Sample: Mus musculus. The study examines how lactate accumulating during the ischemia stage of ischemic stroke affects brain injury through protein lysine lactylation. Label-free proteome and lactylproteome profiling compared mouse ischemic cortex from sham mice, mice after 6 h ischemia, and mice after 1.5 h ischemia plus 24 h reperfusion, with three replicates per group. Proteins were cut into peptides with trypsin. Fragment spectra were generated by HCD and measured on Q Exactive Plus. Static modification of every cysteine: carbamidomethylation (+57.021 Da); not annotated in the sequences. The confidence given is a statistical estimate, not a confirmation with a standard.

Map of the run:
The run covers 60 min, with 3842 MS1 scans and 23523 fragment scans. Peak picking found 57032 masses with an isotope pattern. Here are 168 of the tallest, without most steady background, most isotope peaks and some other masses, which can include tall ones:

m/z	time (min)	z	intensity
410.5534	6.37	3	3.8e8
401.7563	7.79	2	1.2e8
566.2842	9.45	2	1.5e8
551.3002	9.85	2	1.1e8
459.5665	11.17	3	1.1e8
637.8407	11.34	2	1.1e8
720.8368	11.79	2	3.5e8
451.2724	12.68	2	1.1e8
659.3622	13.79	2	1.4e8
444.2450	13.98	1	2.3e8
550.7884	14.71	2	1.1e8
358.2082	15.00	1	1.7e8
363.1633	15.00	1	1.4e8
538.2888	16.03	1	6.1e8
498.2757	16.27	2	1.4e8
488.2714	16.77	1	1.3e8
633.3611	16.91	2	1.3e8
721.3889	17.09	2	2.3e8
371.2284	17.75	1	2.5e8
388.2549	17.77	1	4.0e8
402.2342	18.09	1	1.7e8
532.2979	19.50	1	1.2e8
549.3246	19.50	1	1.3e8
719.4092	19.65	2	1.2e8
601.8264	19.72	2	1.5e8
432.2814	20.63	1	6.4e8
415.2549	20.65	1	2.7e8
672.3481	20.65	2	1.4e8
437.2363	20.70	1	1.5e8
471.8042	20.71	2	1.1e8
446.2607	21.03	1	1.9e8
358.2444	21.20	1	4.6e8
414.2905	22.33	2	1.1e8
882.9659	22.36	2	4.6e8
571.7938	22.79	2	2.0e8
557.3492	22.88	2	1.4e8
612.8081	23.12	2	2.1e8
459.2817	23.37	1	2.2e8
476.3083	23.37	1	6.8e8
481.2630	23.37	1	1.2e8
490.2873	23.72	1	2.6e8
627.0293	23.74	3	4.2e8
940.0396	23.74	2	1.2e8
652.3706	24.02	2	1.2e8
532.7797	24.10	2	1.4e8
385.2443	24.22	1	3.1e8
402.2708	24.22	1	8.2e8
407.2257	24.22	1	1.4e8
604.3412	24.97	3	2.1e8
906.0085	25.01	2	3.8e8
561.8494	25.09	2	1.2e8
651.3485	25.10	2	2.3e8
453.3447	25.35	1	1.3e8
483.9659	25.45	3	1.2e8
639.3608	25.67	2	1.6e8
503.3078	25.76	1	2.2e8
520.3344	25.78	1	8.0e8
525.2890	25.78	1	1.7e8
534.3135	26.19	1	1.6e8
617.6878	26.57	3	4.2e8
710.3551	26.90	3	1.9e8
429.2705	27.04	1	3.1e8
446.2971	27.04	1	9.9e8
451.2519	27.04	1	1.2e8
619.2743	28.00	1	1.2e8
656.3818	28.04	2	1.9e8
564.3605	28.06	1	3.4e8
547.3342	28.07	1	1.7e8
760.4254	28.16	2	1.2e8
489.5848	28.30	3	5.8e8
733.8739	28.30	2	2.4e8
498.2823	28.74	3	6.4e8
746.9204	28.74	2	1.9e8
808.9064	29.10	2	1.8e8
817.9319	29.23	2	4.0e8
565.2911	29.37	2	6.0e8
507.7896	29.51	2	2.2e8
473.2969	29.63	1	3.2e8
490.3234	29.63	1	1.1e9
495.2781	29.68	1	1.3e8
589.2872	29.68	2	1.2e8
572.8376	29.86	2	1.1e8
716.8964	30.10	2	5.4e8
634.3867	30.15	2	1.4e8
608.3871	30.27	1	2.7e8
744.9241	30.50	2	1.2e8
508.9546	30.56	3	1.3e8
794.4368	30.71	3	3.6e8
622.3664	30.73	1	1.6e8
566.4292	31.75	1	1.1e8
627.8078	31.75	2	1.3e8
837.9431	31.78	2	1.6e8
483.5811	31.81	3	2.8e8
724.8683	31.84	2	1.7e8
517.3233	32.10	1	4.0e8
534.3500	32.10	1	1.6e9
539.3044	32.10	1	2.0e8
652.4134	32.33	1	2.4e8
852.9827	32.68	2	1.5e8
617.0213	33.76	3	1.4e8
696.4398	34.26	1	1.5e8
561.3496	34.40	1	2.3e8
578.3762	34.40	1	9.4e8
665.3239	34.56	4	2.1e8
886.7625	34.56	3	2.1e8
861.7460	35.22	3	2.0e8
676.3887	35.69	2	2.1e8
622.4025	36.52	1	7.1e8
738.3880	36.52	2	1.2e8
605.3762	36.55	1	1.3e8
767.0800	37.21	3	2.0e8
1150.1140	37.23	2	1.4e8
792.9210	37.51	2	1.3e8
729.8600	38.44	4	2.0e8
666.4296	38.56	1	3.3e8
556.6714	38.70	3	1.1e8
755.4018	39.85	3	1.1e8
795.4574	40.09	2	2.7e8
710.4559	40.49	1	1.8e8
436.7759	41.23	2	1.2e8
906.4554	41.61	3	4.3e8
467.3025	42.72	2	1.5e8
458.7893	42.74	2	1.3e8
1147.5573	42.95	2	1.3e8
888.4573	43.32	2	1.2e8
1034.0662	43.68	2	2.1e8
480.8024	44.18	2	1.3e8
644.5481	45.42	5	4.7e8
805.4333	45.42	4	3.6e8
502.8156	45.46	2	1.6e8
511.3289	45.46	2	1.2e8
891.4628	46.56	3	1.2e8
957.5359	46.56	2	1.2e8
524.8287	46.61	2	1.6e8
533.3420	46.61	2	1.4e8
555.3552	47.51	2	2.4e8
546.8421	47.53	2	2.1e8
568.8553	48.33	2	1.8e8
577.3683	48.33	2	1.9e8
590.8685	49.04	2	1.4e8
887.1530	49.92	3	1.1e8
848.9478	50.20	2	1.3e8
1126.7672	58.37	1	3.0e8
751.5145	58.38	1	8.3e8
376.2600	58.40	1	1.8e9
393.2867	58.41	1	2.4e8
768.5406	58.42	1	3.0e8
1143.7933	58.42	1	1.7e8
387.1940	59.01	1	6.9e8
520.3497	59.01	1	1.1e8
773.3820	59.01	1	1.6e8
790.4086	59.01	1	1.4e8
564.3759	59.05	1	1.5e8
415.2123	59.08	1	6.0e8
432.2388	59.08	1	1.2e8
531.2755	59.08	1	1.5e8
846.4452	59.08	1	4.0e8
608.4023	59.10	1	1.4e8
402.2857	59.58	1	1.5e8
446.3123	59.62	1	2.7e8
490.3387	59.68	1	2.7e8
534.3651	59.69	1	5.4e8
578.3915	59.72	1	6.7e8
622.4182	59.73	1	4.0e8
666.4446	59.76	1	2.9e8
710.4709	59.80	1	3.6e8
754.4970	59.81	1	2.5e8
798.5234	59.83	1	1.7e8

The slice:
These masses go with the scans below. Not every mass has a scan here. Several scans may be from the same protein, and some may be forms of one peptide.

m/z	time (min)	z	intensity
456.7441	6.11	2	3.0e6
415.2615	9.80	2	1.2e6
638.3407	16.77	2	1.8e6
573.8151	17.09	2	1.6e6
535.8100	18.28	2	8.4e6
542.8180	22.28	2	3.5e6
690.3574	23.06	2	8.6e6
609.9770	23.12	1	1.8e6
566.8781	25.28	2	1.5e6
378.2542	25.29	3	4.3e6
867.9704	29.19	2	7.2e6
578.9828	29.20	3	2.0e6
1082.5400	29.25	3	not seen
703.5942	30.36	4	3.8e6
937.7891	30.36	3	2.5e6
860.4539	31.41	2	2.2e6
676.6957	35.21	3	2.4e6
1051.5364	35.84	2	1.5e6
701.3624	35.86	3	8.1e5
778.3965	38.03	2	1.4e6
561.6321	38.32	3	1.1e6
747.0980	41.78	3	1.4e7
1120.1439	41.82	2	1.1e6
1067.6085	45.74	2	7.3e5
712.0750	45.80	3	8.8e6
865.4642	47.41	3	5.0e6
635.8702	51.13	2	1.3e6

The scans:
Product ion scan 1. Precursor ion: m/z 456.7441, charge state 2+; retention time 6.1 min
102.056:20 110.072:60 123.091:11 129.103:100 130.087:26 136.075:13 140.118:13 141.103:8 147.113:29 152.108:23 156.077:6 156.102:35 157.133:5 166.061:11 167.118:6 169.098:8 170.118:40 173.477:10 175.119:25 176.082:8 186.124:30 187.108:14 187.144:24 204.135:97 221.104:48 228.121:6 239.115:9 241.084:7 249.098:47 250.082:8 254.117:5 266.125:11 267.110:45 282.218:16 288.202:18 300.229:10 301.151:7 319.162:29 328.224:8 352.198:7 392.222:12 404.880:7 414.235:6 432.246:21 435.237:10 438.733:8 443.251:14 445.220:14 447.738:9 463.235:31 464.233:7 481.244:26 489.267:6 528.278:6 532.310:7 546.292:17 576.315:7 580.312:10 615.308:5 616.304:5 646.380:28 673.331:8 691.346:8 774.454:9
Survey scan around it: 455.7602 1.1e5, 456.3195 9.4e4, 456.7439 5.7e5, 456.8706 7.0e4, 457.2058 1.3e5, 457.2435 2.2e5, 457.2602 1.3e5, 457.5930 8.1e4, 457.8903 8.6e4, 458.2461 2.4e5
Peak assignments:
102.056	a1
110.072	imm. H
129.103	y1-18
130.087	y1-17
147.113	y1
186.124	y2-18
187.108	y2-17
204.135	y2
239.115	a2
249.098	b2-18
267.110	b2
300.229	int K(hib)L-28
301.151	y3-18
319.162	y3
328.224	int K(hib)L
352.198	int HK(hib)
392.222	y6(2+)
414.235	y4-18
432.246	y4
443.251	int K(hib)LD
447.738	parent-18(2+)
463.235	b3-18
481.244	b3
576.315	b4-18
580.312	int HK(hib)LD
646.380	y5
691.346	b5-18
Ranking:
* EHK(hib)LDGK, 0.90
Protein: Heterogeneous nuclear ribonucleoprotein D-like (Hnrnpdl, Q9Z130)

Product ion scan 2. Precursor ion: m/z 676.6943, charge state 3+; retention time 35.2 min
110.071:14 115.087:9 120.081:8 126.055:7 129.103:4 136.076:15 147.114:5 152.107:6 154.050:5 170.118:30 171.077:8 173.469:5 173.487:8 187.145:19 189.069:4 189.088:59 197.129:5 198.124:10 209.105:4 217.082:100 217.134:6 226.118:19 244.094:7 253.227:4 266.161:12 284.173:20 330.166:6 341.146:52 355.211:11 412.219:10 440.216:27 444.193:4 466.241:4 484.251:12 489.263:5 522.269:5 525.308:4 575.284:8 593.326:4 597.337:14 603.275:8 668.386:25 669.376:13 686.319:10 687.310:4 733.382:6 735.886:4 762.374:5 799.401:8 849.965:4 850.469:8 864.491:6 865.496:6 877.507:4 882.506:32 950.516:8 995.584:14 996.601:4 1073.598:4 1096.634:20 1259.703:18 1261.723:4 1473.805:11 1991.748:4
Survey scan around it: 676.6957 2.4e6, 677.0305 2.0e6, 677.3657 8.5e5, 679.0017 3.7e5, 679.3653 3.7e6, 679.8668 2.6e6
Peak assignments:
110.071	imm. H
129.103	y1-18
136.076	imm. Y
147.114	y1
189.088	a2
198.124	int PQ-28
209.105	int AH
217.082	b2
226.118	int PQ
244.094	int QD
266.161	y2-18
284.173	y2
330.166	b3
341.146	int PQD
355.211	y3
440.216	int PQDV
466.241	y4-18
484.251	y4
597.337	y5
603.275	int PQDVY
668.386	y6
849.965	y14(2+)
850.469	y14(2+) M+1
864.491	y7-18
865.496	y7-18 M+1
882.506	y7
995.584	y8
1096.634	y9
1259.703	y10
1473.805	y12
Ranking:
* SELPQDVYTIK(hib)ALEAHK, 0.90
Protein: Serine/threonine-protein phosphatase 2A 56 kDa regulatory subunit (Ppp2r5d, Q7TNL5)

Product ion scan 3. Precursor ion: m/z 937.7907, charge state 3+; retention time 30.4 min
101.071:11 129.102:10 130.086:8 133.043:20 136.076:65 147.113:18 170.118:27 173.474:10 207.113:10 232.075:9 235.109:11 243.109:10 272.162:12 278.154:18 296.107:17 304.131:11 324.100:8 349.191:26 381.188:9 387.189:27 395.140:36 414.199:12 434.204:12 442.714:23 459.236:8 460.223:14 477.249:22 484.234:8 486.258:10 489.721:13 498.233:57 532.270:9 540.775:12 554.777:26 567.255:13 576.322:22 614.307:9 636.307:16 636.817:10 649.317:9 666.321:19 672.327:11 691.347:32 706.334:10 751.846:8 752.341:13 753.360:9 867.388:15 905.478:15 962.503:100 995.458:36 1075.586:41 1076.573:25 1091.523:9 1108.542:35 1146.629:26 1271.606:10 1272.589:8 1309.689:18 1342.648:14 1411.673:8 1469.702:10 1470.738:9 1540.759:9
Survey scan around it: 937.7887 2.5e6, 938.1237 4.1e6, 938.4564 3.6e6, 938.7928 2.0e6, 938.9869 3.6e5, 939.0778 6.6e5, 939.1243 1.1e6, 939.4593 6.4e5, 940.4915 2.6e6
Peak assignments:
101.071	imm. Q
129.102	y1-18
130.086	y1-17
133.043	imm. C(cam)
136.076	imm. Y
147.113	y1
207.113	int YA-28
232.075	int AC
235.109	int YA
243.109	int NQ
272.162	int GK(hib)
278.154	y2
296.107	int CY-28
324.100	int CY
349.191	y3
381.188	b3
387.189	int GK(hib)D
395.140	int YAC
414.199	int DVQA
434.204	b8(2+)
460.223	y4-17
477.249	y4
486.258	int GK(hib)DV
489.721	b9-17(2+)
498.233	b9(2+)
554.777	b10(2+)
567.255	b5
576.322	y5
636.307	b11(2+)
666.321	b6
691.347	y6
751.846	b13(2+)
752.341	b13(2+) M+1
753.360	b7
867.388	b8
905.478	y7
962.503	y8
995.458	b9
1075.586	y9
1091.523	b10-17
1108.542	b10
1146.629	y10
1271.606	b11
1309.689	y11
1342.648	b12
1469.702	y12
1540.759	y13
Ranking:
* KDHADVSNQLYACYAIGK(hib)DVQAMK, 0.90
Protein: V-type proton ATPase subunit B, brain isoform (Atp6v1b2, P62814)

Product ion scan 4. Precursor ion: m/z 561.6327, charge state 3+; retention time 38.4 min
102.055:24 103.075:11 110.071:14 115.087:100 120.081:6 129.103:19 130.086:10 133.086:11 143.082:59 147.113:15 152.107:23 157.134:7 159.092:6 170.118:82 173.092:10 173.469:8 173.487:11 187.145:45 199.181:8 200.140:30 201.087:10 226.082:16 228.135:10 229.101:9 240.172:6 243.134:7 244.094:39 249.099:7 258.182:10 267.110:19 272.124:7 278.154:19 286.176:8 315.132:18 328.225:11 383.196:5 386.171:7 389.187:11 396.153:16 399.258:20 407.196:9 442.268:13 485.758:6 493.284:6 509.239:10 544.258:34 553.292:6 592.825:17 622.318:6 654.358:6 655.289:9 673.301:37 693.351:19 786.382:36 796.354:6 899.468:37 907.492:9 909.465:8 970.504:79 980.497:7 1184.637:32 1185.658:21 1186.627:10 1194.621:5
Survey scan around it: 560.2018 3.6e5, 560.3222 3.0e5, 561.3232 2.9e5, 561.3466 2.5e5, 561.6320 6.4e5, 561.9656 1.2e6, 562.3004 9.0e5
Peak assignments:
102.055	imm. E
110.071	imm. H
115.087	a2
129.103	y1-18
130.086	y1-17
143.082	b2
147.113	y1
173.092	int AE-28
200.140	int NI-28
201.087	int AE
226.082	int EN-18
228.135	int NI
243.134	int IE
244.094	int EN
249.099	int EH-18
258.182	int K(hib)A-28
267.110	int EH
272.124	b3
278.154	y2
286.176	int K(hib)A
315.132	int AEN
328.225	int IK(hib)
386.171	b4
389.187	y3-18
396.153	int EHE
399.258	int IK(hib)A
407.196	y3
442.268	int NIK(hib)
485.758	y8(2+)
509.239	int IEHE
544.258	y4
592.825	y9(2+)
655.289	y5-18
673.301	y5
786.382	y6
899.468	y7
970.504	y8
1184.637	y9
Ranking:
* AAENIK(hib)ALIEHEMK, 0.90
Protein: Acyl-protein thioesterase 2 (Lypla2, Q9WTL7)

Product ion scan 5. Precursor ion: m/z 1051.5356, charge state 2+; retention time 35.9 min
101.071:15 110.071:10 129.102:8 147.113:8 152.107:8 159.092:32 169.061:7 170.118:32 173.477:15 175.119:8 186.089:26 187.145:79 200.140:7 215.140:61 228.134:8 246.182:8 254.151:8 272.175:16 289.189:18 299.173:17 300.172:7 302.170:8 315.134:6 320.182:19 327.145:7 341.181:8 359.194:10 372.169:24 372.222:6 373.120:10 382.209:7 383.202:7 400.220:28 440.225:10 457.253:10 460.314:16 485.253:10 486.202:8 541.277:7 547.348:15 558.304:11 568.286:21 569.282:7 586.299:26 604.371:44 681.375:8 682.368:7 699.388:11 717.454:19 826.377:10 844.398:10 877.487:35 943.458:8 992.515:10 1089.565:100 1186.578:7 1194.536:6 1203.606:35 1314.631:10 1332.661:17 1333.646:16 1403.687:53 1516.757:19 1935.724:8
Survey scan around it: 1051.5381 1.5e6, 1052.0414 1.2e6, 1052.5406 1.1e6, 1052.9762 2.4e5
Peak assignments:
101.071	imm. Q
129.102	y1-18
147.113	y1
159.092	imm. W
186.089	int GQ
187.145	a2
215.140	b2
246.182	y2
254.151	b3-18
272.175	int WI-28
299.173	int LGQ
300.172	int WI
302.170	int SK(hib)
341.181	int GSK(hib)-18
359.194	int GSK(hib)
372.169	int GQW
372.222	a4
373.120	int PDC
382.209	b4-18
400.220	b4
460.314	y3
485.253	int LGQW
486.202	int PDCL
547.348	y4
558.304	a5
568.286	b5-18
586.299	b5
604.371	y5
681.375	b6-18
699.388	b6
717.454	y6
877.487	y7
992.515	y8
1089.565	y9
1186.578	y10-17
1203.606	y10
1314.631	y11-18
1332.661	y11
1403.687	y12
1516.757	y13
Ranking:
* TLGQWIAENPDCLGSK(hib)VK, 0.90
Protein: Mannose-6-phosphate isomerase (Mpi, Q924M7)

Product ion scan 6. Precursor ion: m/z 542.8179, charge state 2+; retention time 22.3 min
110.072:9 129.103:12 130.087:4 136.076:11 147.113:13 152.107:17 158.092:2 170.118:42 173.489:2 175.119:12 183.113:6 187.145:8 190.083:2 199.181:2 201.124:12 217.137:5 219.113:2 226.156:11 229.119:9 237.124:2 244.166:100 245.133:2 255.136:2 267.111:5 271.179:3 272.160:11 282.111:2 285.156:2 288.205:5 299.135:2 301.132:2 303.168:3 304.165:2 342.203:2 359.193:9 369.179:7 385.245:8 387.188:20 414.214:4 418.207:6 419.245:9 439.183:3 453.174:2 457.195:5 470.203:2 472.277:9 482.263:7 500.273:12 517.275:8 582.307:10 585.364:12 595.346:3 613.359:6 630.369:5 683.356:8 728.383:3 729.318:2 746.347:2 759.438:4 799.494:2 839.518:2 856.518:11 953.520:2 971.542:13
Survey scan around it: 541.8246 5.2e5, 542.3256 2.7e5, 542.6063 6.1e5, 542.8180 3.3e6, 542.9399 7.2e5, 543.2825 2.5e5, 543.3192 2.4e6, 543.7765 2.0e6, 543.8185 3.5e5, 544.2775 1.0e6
Peak assignments:
129.103	y1-18
130.087	y1-17
147.113	y1
201.124	a2
226.156	y2-18
229.119	b2
244.166	y2
272.160	int GK(hib)
342.203	int LID
359.193	y3
385.245	int GK(hib)L
387.188	int DGK(hib)
472.277	y4
482.263	b4-18
500.273	b4
585.364	y5
595.346	b5-18
613.359	b5
799.494	y6
856.518	y7
971.542	y8
Ranking:
* LDGK(hib)LIDPK, 0.90
Protein: Heterogeneous nuclear ribonucleoprotein D-like (Hnrnpdl, Q9Z130)

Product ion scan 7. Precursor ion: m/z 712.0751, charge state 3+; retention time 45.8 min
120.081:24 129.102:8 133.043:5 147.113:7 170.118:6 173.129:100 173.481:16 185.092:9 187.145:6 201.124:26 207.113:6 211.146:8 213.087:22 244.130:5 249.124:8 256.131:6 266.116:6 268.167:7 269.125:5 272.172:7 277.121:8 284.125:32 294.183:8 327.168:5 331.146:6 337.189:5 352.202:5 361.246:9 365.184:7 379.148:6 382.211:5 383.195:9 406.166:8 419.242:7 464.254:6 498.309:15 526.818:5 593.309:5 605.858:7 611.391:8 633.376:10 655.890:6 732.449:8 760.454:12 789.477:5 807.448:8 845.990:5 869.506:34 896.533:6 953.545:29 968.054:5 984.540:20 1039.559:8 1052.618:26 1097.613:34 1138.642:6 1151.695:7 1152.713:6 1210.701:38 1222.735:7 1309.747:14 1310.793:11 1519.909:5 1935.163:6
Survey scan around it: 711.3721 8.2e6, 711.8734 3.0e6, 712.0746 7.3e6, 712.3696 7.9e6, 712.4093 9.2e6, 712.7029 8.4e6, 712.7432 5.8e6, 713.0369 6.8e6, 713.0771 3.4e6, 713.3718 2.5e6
Peak assignments:
120.081	imm. F
173.129	a2
201.124	b2
211.146	int PL
244.130	int VSG
268.167	int GPL
269.125	int NGP
272.172	y2
327.168	b4-18
382.211	int NGPL
419.242	y3
605.858	y9(2+)
633.376	y4
732.449	y5
760.454	y12(2+)
807.448	b9-18
845.990	y14(2+)
869.506	y6
984.540	y7
1097.613	y8
1210.701	y9
1519.909	y12
Ranking:
* TVSGVNGPLVILDHVK(hib)FPR, 0.90
Protein: V-type proton ATPase subunit B, brain isoform (Atp6v1b2, P62814)

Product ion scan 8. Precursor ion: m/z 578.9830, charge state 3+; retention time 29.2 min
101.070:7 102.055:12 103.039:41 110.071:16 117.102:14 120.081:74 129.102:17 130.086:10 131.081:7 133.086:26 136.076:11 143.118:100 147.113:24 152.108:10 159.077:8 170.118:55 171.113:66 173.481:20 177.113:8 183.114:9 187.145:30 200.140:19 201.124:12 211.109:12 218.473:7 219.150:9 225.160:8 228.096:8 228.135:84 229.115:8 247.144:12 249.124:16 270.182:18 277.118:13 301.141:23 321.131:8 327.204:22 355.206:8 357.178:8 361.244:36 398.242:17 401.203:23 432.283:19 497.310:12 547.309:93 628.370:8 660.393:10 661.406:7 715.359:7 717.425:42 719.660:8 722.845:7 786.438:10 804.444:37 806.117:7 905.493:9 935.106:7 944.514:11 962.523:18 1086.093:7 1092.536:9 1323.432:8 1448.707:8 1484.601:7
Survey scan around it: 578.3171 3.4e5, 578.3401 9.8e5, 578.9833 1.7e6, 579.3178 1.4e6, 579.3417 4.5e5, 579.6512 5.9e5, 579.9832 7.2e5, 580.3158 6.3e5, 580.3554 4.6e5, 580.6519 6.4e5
Peak assignments:
101.070	imm. Q
102.055	imm. E
120.081	imm. F
129.102	y1-18
130.086	y1-17
131.081	int GT-28
143.118	a2
147.113	y1
159.077	int GT
171.113	b2
200.140	int VQ-28
219.150	int VF-28
228.135	int VQ
247.144	int VF
249.124	int FE-28
270.182	b3
277.118	int FE
327.204	int VVQ
357.178	int GIDA
361.244	y2
398.242	b4
401.203	int DAK(hib)
432.283	y3
497.310	b5
547.309	y4
660.393	y5
717.425	y6
786.438	y7-18
804.444	y7
905.493	y8
944.514	y9-18
962.523	y9
1448.707	y13-17
Ranking:
* AVVQVFEGTSGIDAK(hib)K, 0.90
Protein: V-type proton ATPase subunit B, brain isoform (Atp6v1b2, P62814)

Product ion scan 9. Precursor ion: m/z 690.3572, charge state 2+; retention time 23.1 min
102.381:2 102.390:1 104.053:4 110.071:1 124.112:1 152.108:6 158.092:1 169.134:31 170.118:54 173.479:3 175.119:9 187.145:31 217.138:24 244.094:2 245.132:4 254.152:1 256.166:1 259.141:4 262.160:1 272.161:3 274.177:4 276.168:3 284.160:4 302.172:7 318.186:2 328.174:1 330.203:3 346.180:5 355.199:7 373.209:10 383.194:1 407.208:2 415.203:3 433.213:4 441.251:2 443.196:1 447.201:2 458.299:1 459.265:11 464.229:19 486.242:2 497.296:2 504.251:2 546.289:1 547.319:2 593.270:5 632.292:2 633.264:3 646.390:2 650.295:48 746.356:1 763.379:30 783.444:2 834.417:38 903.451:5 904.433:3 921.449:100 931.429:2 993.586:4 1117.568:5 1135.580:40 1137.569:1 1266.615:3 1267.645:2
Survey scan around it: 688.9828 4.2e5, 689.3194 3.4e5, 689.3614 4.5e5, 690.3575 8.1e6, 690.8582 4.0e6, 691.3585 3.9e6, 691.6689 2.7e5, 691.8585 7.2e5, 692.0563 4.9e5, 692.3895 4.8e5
Peak assignments:
104.053	imm. M
158.092	y1-17
175.119	y1
217.138	a2
244.094	int GEG
245.132	b2
254.152	int SAI-18
259.141	y2-17
272.161	int SAI
274.177	int K(hib)S-28
276.168	y2
284.160	int K(hib)S-18
302.172	int K(hib)S
318.186	int MK(hib)-28
346.180	int MK(hib)
355.199	int K(hib)SA-18
373.209	int K(hib)SA
407.208	y3
415.203	int MK(hib)S-18
433.213	int MK(hib)S
441.251	b3-18
447.201	y4-17
459.265	b3
464.229	y4
504.251	int MK(hib)SA
593.270	y5
633.264	y6-17
650.295	y6
746.356	y7-17
763.379	y7
834.417	y8
921.449	y9
1117.568	y10-18
1135.580	y10
1266.615	y11
Ranking:
* LMK(hib)SAIGEGMTR, 0.90
Protein: V-type proton ATPase subunit B, brain isoform (Atp6v1b2, P62814) (or a close relative)

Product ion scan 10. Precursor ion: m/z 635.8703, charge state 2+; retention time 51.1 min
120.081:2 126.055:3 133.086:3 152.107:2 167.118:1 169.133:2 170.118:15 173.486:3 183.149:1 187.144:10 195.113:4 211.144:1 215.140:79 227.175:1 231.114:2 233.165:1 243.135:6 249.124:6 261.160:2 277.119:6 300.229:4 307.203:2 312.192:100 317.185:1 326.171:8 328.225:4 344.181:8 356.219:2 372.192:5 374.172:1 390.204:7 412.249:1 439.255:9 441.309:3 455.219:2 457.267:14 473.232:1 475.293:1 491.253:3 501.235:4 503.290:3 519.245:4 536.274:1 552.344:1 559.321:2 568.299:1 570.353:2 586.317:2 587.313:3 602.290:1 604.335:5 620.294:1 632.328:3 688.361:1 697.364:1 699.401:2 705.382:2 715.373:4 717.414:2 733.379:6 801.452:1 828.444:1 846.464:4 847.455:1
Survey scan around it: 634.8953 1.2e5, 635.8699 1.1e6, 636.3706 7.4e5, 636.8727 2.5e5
Peak assignments:
120.081	imm. F
167.118	int PP-28
183.149	int LP-28
195.113	int PP
211.144	int LP
215.140	y2
227.175	int LL
233.165	int FL-28
243.135	int LE
249.124	a2
261.160	int FL
277.119	b2
300.229	int K(hib)L-28
312.192	y3
326.171	int EK(hib)-18
328.225	int K(hib)L
344.181	int EK(hib)
372.192	b3-18
390.204	b3
439.255	int LEK(hib)-18
441.309	int K(hib)LL
457.267	int LEK(hib)
491.253	a4
501.235	b4-18
519.245	b4
570.353	int LEK(hib)L
604.335	int FLEK(hib)
705.382	a5
715.373	b5-18
733.379	b5
828.444	b6-18
846.464	b6
Ranking:
* EFLEK(hib)LLPPV, 0.90
Protein: Acyl-protein thioesterase 2 (Lypla2, Q9WTL7)

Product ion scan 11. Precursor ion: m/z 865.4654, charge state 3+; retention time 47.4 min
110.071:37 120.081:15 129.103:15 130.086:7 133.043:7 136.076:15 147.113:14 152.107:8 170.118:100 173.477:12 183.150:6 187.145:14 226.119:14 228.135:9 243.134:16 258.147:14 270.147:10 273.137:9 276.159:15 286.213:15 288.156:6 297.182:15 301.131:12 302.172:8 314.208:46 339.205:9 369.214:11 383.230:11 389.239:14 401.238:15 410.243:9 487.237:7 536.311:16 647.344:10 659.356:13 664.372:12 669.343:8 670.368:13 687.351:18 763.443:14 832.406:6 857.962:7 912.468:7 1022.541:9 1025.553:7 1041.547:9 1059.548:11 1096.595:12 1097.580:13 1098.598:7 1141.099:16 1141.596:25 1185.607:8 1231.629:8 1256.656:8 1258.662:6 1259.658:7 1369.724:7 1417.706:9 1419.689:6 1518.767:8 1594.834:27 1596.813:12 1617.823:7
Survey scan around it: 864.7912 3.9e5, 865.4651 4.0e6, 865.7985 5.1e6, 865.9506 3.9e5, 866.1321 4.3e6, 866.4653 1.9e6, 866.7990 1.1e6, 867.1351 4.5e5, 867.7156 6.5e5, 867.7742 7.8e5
Peak assignments:
110.071	imm. H
120.081	imm. F
129.103	y1-18
130.086	y1-17
133.043	imm. C(cam)
136.076	imm. Y
147.113	y1
226.119	int PQ
228.135	int VQ
243.134	int LE
258.147	y2-18
270.147	int SLS-18
273.137	int YH-28
276.159	y2
286.213	a2
288.156	int SLS
297.182	b2-17
301.131	int YH
302.172	int K(hib)S
314.208	b2
339.205	int PQL
383.230	b3-18
389.239	y3
401.238	b3
410.243	int PQLA
487.237	int CVVQ
536.311	y4
647.344	y5-17
664.372	y5
763.443	y6
1022.541	y8
1097.580	b9
1141.099	y19(2+)
1141.596	y19(2+) M+1
1185.607	y9
1256.656	y10
1369.724	y11
1594.834	y13
Ranking:
* VK(hib)SLSVYHPQLAYCVVQFLEK, 0.90
Protein: Serine/threonine-protein phosphatase 2A 56 kDa regulatory subunit (Ppp2r5d, Q7TNL5)

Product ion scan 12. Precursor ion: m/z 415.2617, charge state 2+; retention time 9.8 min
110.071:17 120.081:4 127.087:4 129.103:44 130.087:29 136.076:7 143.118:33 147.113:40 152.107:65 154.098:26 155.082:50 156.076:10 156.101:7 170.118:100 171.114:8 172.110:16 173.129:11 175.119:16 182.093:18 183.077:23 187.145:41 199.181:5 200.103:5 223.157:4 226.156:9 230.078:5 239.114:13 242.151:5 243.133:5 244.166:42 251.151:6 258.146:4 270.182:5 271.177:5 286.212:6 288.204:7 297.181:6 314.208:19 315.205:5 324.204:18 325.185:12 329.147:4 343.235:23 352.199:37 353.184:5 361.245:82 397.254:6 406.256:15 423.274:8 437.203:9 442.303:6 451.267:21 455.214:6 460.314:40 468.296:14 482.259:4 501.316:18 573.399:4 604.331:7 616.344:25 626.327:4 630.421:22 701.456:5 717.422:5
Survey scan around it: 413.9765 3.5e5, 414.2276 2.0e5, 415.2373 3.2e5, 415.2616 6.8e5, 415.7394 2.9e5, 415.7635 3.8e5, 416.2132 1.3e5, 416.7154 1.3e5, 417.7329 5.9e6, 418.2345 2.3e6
Peak assignments:
129.103	y1-18
130.087	y1-17
147.113	y1
172.110	a2
182.093	b2-18
183.077	b2-17
200.103	b2
239.114	b3-18
242.151	int AGL
270.182	int GLV
343.235	y2-18
352.199	b4-18
353.184	b4-17
361.245	y2
406.256	parent-18(2+)
442.303	y3-18
451.267	b5-18
460.314	y3
573.399	y4
630.421	y5
701.456	y6
Ranking:
* QAGLVK(hib)K, 0.90
Protein: V-type proton ATPase subunit B, brain isoform (Atp6v1b2, P62814) (or a close relative)

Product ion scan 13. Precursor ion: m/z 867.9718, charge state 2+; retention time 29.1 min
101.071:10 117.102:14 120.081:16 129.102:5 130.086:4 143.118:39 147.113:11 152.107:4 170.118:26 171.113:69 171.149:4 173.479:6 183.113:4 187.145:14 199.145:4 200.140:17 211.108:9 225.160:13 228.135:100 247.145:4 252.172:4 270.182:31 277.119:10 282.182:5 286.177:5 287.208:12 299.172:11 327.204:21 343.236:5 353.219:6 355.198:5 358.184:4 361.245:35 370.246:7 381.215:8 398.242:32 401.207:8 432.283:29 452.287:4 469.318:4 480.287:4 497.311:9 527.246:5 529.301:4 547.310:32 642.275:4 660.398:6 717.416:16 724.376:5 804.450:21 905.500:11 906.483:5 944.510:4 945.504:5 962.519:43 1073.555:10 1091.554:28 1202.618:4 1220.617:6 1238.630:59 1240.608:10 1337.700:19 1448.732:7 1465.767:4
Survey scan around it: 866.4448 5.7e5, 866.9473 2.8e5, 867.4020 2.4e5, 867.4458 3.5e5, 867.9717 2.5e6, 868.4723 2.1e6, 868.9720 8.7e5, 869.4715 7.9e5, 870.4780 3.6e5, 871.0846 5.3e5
Same neutral mass as scan 8, at another charge and at about the same time. Recurring here: that scan's y2, y3, y4, y5, y6, y7, y8 and y9.
Peak assignments:
101.071	imm. Q
120.081	imm. F
129.102	y1-18
130.086	y1-17
143.118	a2
147.113	y1
171.113	b2
171.149	int VV-28
199.145	int VV
200.140	int VQ-28
228.135	int VQ
247.145	int VF
252.172	b3-18
270.182	b3
277.119	int FE
286.177	int AK(hib)
327.204	int VVQ
343.236	y2-18
361.245	y2
370.246	a4
381.215	b4-17
398.242	b4
401.207	int DAK(hib)
432.283	y3
469.318	a5
480.287	b5-17
497.311	b5
529.301	y4-18
547.310	y4
660.398	y5
717.416	y6
724.376	y13-18(2+)
804.450	y7
905.500	y8
944.510	y9-18
945.504	y9-17
962.519	y9
1073.555	y10-18
1091.554	y10
1220.617	y11-18
1238.630	y11
1337.700	y12
1448.732	y13-17
1465.767	y13
Ranking:
* AVVQVFEGTSGIDAK(hib)K, 0.90
Protein: V-type proton ATPase subunit B, brain isoform (Atp6v1b2, P62814)

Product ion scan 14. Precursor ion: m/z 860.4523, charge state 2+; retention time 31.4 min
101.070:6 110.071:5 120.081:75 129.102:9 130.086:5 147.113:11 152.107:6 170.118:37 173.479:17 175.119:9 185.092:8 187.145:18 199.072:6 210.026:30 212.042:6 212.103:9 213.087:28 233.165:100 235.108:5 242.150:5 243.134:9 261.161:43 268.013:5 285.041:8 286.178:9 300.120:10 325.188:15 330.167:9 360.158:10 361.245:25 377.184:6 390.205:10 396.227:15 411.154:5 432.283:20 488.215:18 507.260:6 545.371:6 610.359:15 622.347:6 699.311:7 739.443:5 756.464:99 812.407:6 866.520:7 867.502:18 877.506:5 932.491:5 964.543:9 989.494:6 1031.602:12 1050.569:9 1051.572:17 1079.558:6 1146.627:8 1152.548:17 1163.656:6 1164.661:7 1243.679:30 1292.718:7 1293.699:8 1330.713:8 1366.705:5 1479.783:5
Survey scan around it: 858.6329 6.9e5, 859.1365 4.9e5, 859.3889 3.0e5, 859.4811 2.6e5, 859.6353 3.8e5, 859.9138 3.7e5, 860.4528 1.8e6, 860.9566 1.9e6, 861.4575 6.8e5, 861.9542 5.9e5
Peak assignments:
101.070	imm. Q
120.081	imm. F
129.102	y1-18
130.086	y1-17
147.113	y1
185.092	int SP
212.103	int PN
213.087	int PD
233.165	a2
243.134	int LE
261.161	b2
286.178	int AK(hib)
300.120	int SPD
325.188	int PNI
330.167	int LES
360.158	int PDF
361.245	y2
390.205	b3
396.227	int PNIA
432.283	y3
488.215	int PDFQ
545.371	y4
610.359	int PNIAK(hib)
622.347	y10(2+)
699.311	int PDFQPN
739.443	y6-17
756.464	y6
867.502	y7-17
1031.602	y8
1146.627	y9
1243.679	y10
1330.713	y11
Ranking:
* FLESPDFQPNIAK(hib)K, 0.90
Protein: Serine/threonine-protein phosphatase 2A 56 kDa regulatory subunit (Ppp2r5d, Q7TNL5)

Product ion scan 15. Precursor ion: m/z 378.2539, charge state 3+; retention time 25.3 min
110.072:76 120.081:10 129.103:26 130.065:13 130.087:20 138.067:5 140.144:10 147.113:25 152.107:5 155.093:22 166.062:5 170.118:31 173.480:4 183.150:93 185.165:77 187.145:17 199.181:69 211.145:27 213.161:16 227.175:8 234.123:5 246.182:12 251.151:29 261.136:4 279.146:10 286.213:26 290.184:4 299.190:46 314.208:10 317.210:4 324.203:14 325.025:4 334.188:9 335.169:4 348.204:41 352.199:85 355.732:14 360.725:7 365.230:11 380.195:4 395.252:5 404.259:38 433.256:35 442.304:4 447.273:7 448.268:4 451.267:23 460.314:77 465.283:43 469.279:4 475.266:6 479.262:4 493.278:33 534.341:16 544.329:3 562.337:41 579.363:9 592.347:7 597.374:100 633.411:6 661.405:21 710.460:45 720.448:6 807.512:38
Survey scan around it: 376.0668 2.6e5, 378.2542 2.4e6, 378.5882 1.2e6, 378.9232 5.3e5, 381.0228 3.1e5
Peak assignments:
110.072	imm. H
129.103	y1-18
130.087	y1-17
147.113	y1
185.165	a2
213.161	b2
246.182	y2
299.190	y4(2+)
348.204	int PLH
355.732	y5(2+)
404.259	y6(2+)
442.304	y3-18
451.267	int HK(hib)V
460.314	y3
465.283	int LHK(hib)
562.337	int PLHK(hib)
579.363	y4-18
597.374	y4
661.405	int PLHK(hib)V
710.460	y5
807.512	y6
Ranking:
* VLLPLHK(hib)VK, 0.90
Protein: Serine/threonine-protein phosphatase 2A 56 kDa regulatory subunit (Ppp2r5d, Q7TNL5)

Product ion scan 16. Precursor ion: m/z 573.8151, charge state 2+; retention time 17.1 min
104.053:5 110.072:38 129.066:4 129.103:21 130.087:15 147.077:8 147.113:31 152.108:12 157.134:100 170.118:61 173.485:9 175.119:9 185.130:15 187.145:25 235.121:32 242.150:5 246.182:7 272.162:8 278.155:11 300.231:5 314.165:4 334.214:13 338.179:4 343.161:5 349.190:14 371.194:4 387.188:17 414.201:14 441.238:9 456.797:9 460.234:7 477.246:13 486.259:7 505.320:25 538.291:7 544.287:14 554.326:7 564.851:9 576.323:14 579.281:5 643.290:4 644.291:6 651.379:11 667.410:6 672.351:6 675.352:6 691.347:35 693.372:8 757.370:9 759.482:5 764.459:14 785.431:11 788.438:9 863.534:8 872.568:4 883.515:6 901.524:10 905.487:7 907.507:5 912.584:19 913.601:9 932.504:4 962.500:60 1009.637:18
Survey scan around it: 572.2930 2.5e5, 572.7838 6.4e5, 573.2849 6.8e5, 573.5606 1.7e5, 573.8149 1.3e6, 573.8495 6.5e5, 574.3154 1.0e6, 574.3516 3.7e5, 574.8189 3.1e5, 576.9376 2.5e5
Compared with scan 3, the neutral mass is about 1664.73 Da lighter. The peaks in common include that scan's y1, y2, y3, y4, y5, y6, y7 and y8.
Peak assignments:
104.053	imm. M
129.103	y1-18
130.087	y1-17
147.113	y1
157.134	a2
185.130	b2
242.150	b3
278.155	y2
343.161	int DVQ
349.190	y3
387.188	int GK(hib)D
414.201	int DVQA
477.246	y4
486.259	int GK(hib)DV
538.291	y9(2+)
576.323	y5
691.347	y6
905.487	y7
962.500	y8
Ranking:
* AIGK(hib)DVQAMK, 0.90
Protein: V-type proton ATPase subunit B, brain isoform (Atp6v1b2, P62814) (or a close relative)

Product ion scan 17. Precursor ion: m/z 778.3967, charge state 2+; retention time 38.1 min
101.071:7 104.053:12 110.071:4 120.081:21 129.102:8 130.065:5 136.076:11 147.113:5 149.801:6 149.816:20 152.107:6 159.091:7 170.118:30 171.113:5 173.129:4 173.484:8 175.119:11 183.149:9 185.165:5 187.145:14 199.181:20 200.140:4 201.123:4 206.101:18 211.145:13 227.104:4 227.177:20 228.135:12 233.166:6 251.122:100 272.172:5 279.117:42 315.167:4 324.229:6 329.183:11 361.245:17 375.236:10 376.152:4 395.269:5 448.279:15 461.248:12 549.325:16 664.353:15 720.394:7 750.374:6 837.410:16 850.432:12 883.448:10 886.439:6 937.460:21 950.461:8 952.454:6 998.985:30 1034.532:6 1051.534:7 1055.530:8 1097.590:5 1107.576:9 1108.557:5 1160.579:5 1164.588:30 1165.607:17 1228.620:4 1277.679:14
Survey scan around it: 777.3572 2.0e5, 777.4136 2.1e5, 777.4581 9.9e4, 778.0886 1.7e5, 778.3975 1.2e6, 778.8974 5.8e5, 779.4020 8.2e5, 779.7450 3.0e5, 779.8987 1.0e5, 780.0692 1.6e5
Peak assignments:
104.053	imm. M
120.081	imm. F
129.102	y1-18
147.113	y1
159.091	imm. W
171.113	int IG
173.129	int LS-28
201.123	int LS
228.135	int IGG
251.122	a2
279.117	b2
315.167	int GGLS
361.245	y2
448.279	y3
549.325	y4
664.353	y5
850.432	y6
937.460	y7
1107.576	y9
1164.588	y10
1277.679	y11
Ranking:
* MFIGGLSWDTSK(hib)K, 0.90
Protein: Heterogeneous nuclear ribonucleoprotein D-like (Hnrnpdl, Q9Z130)

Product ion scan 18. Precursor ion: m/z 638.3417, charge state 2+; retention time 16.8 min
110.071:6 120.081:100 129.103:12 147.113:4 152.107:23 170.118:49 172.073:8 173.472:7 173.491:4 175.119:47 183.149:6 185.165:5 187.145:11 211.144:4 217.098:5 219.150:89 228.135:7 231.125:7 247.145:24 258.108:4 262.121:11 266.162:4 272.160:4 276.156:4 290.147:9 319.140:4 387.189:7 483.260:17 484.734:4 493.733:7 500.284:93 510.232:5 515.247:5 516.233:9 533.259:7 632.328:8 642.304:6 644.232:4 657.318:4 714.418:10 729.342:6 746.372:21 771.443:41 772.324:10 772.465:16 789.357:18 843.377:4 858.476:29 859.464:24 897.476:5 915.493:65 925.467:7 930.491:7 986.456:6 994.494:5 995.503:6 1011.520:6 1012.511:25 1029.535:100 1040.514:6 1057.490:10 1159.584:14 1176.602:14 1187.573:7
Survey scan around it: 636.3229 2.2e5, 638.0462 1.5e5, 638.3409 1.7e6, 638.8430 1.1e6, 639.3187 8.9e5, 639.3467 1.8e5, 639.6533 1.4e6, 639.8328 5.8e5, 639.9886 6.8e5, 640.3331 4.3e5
Peak assignments:
120.081	imm. F
172.073	int NG
175.119	y1
183.149	int PI-28
211.144	int PI
219.150	a2
247.145	b2
262.121	int FN
272.160	int GK(hib)
290.147	y2
319.140	int FNG
483.260	y4-17
500.284	y4
714.418	y5
771.443	y6
858.476	y7
897.476	y8-18
915.493	y8
1011.520	y9-18
1012.511	y9-17
1029.535	y9
1159.584	y10-17
1176.602	y10
Ranking:
* VFNGSGK(hib)PIDR, 0.90
Protein: V-type proton ATPase subunit B, brain isoform (Atp6v1b2, P62814)

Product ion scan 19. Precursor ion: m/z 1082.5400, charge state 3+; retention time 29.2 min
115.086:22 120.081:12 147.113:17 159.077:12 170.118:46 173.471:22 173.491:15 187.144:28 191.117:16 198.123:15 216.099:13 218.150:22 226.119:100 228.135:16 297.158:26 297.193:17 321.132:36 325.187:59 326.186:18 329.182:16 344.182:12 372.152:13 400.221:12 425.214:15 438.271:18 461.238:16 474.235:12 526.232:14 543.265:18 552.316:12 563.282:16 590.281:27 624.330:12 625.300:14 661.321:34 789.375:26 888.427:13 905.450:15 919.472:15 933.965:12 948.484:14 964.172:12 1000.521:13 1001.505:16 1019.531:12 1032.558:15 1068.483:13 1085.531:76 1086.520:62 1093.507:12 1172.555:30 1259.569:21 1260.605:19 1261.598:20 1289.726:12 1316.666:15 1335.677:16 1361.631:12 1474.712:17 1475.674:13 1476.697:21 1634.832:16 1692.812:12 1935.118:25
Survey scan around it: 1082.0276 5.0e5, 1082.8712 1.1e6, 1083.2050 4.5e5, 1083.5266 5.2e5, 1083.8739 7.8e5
Peak assignments:
120.081	imm. F
147.113	y1
191.117	a2
218.150	y2
297.158	int APQ
325.187	int PQV
329.182	y3-18
372.152	int GEGQ
400.221	int GQK(hib)
425.214	int PAQQ
438.271	int PQVL
461.238	y4
543.265	y10(2+)
552.316	int PQVLN
590.281	y5
625.300	int PAQQAE
661.321	y6
789.375	y7
888.427	b8-17
905.450	b8
1000.521	b9-18
1001.505	b9-17
1068.483	y10-17
1085.531	y10
1172.555	y11
1259.569	y12
1316.666	b13-18
Ranking:
* AFTGEGQK(hib)LGSTAPQVLNTSSPAQQAENEAK, 0.40
* something unlisted, 0.60
Protein: NSFL1 cofactor p47 (Nsfl1c, Q9CZ44), if the peptide is right

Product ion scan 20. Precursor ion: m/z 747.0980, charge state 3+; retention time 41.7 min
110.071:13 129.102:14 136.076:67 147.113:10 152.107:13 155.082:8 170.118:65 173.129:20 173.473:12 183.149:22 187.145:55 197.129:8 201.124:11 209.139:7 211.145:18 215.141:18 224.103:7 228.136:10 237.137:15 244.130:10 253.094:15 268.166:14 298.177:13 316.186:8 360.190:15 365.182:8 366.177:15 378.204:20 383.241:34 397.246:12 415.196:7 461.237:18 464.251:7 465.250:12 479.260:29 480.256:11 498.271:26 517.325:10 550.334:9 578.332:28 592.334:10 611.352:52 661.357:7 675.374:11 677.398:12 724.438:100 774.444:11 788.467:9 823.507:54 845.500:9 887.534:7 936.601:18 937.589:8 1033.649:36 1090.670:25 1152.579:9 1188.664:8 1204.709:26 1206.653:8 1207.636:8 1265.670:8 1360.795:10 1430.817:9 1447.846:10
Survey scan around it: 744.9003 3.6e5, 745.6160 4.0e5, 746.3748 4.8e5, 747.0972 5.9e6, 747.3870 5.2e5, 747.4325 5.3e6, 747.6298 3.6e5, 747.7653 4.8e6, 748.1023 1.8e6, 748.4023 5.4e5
Peak assignments:
110.071	imm. H
129.102	y1-18
136.076	imm. Y
147.113	y1
155.082	int GP
173.129	int TV-28
183.149	int PL-28
187.145	a2
197.129	b2-18
201.124	int TV
209.139	int HV-28
211.145	int PL
215.141	b2
237.137	int HV
244.130	int VSG
253.094	int DH
268.166	int GPL
298.177	int K(hib)T-18
316.186	int K(hib)T
360.190	b3-18
366.177	int LDH
378.204	b3
383.241	y3
465.250	int LDHV
479.260	int ILDH
480.256	y4-18
498.271	y4
517.325	y9(2+)
592.334	b4
611.352	y5
675.374	b5-18
724.438	y6
774.444	b6-18
823.507	y7
936.601	y8
1033.649	y9
1090.670	y10
1204.709	y11
1206.653	b11
1360.795	y13
1430.817	y14-17
1447.846	y14
Ranking:
* LTYK(hib)TVSGVNGPLVILDHVK, 0.90
Protein: V-type proton ATPase subunit B, brain isoform (Atp6v1b2, P62814)

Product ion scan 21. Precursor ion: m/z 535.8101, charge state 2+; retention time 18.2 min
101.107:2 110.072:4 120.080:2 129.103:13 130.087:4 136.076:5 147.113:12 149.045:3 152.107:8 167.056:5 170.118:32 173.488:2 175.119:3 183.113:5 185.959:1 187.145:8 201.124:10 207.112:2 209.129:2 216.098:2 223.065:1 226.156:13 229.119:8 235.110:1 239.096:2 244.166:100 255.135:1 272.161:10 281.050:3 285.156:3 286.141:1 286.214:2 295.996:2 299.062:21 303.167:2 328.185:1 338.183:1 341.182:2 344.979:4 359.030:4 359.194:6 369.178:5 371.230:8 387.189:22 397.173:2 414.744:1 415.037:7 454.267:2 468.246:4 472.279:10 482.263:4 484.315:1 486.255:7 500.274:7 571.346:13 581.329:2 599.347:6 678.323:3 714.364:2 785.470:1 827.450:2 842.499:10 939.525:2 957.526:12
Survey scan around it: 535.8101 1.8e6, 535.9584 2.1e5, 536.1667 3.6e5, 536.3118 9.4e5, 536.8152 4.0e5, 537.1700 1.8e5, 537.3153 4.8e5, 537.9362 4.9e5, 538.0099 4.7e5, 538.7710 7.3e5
Relative to scan 6, the neutral mass is about 14.02 Da lighter. Shared peaks include scan 6's b2, y1, y2, y3 and y4. Moved by the same mass: that scan's b4 to 486.255, b5 to 599.347, y6 to 785.470, y7 to 842.499, y8 to 957.526.
Peak assignments:
101.107	imm. K
129.103	y1-18
130.087	y1-17
147.113	y1
201.124	a2
226.156	y2-18
229.119	b2
244.166	y2
286.141	b3
341.182	y3-18
359.194	y3
371.230	int GK(lac)L
454.267	y4-18
468.246	b4-18
472.279	y4
484.315	int GK(lac)LI
486.255	b4
571.346	a5
581.329	b5-18
599.347	b5
785.470	y6
827.450	b7
842.499	y7
939.525	y8-18
957.526	y8
Ranking:
* LDGK(lac)LIDPK, 0.90
Protein: Heterogeneous nuclear ribonucleoprotein D-like (Hnrnpdl, Q9Z130)

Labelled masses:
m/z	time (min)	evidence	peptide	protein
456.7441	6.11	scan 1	EHK(hib)LDGK	Hnrnpdl
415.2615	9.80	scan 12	QAGLVK(hib)K	Atp6v1b2 (or a close relative)
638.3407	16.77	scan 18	VFNGSGK(hib)PIDR	Atp6v1b2
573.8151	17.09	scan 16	AIGK(hib)DVQAMK	Atp6v1b2 (or a close relative)
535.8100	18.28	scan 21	LDGK(lac)LIDPK	Hnrnpdl
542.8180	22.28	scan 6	LDGK(hib)LIDPK	Hnrnpdl
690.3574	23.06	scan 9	LMK(hib)SAIGEGMTR	Atp6v1b2 (or a close relative)
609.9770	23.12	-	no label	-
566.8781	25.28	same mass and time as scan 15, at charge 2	VLLPLHK(hib)VK	Ppp2r5d
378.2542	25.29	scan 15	VLLPLHK(hib)VK	Ppp2r5d
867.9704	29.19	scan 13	AVVQVFEGTSGIDAK(hib)K	Atp6v1b2
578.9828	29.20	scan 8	AVVQVFEGTSGIDAK(hib)K	Atp6v1b2
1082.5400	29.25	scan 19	AFTGEGQK(hib)LGSTAPQVLNTSSPAQQAENEAK (only a guess)	Nsfl1c, if the peptide is right
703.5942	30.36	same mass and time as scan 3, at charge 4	KDHADVSNQLYACYAIGK(hib)DVQAMK	Atp6v1b2
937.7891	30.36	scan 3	KDHADVSNQLYACYAIGK(hib)DVQAMK	Atp6v1b2
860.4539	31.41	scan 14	FLESPDFQPNIAK(hib)K	Ppp2r5d
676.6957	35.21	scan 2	SELPQDVYTIK(hib)ALEAHK	Ppp2r5d
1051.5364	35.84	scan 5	TLGQWIAENPDCLGSK(hib)VK	Mpi
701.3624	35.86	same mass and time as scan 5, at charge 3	TLGQWIAENPDCLGSK(hib)VK	Mpi
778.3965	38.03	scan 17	MFIGGLSWDTSK(hib)K	Hnrnpdl
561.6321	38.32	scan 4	AAENIK(hib)ALIEHEMK	Lypla2
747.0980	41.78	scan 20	LTYK(hib)TVSGVNGPLVILDHVK	Atp6v1b2
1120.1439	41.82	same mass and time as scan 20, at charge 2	LTYK(hib)TVSGVNGPLVILDHVK	Atp6v1b2
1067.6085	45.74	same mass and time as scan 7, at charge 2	TVSGVNGPLVILDHVK(hib)FPR	Atp6v1b2
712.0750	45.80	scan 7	TVSGVNGPLVILDHVK(hib)FPR	Atp6v1b2
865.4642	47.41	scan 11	VK(hib)SLSVYHPQLAYCVVQFLEK	Ppp2r5d
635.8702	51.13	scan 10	EFLEK(hib)LLPPV	Lypla2

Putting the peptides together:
- Scans 1, 6, 17 and 21: 3 peptides of Heterogeneous nuclear ribonucleoprotein D-like (Hnrnpdl, Q9Z130). These scans cover residues 31-43 and 91-102 of its 301 residues.
- Scans 2, 11, 14 and 15: 4 peptides of Serine/threonine-protein phosphatase 2A 56 kDa regulatory subunit (Ppp2r5d, Q7TNL5). These scans cover residues 213-226, 319-346 and 566-582 of its 595 residues.
- Scans 3, 7, 8, 9, 12, 13, 16, 18 and 20: 8 peptides of V-type proton ATPase subunit B, brain isoform (Atp6v1b2, P62814). These scans cover residues 45-67, 94-109, 131-141, 209-215 and 401-436 of its 511 residues. 3 of the peptides could also come from a close relative.
- Scans 4 and 10: 2 peptides of Acyl-protein thioesterase 2 (Lypla2, Q9WTL7). These scans cover residues 95-108 and 222-231 of its 231 residues.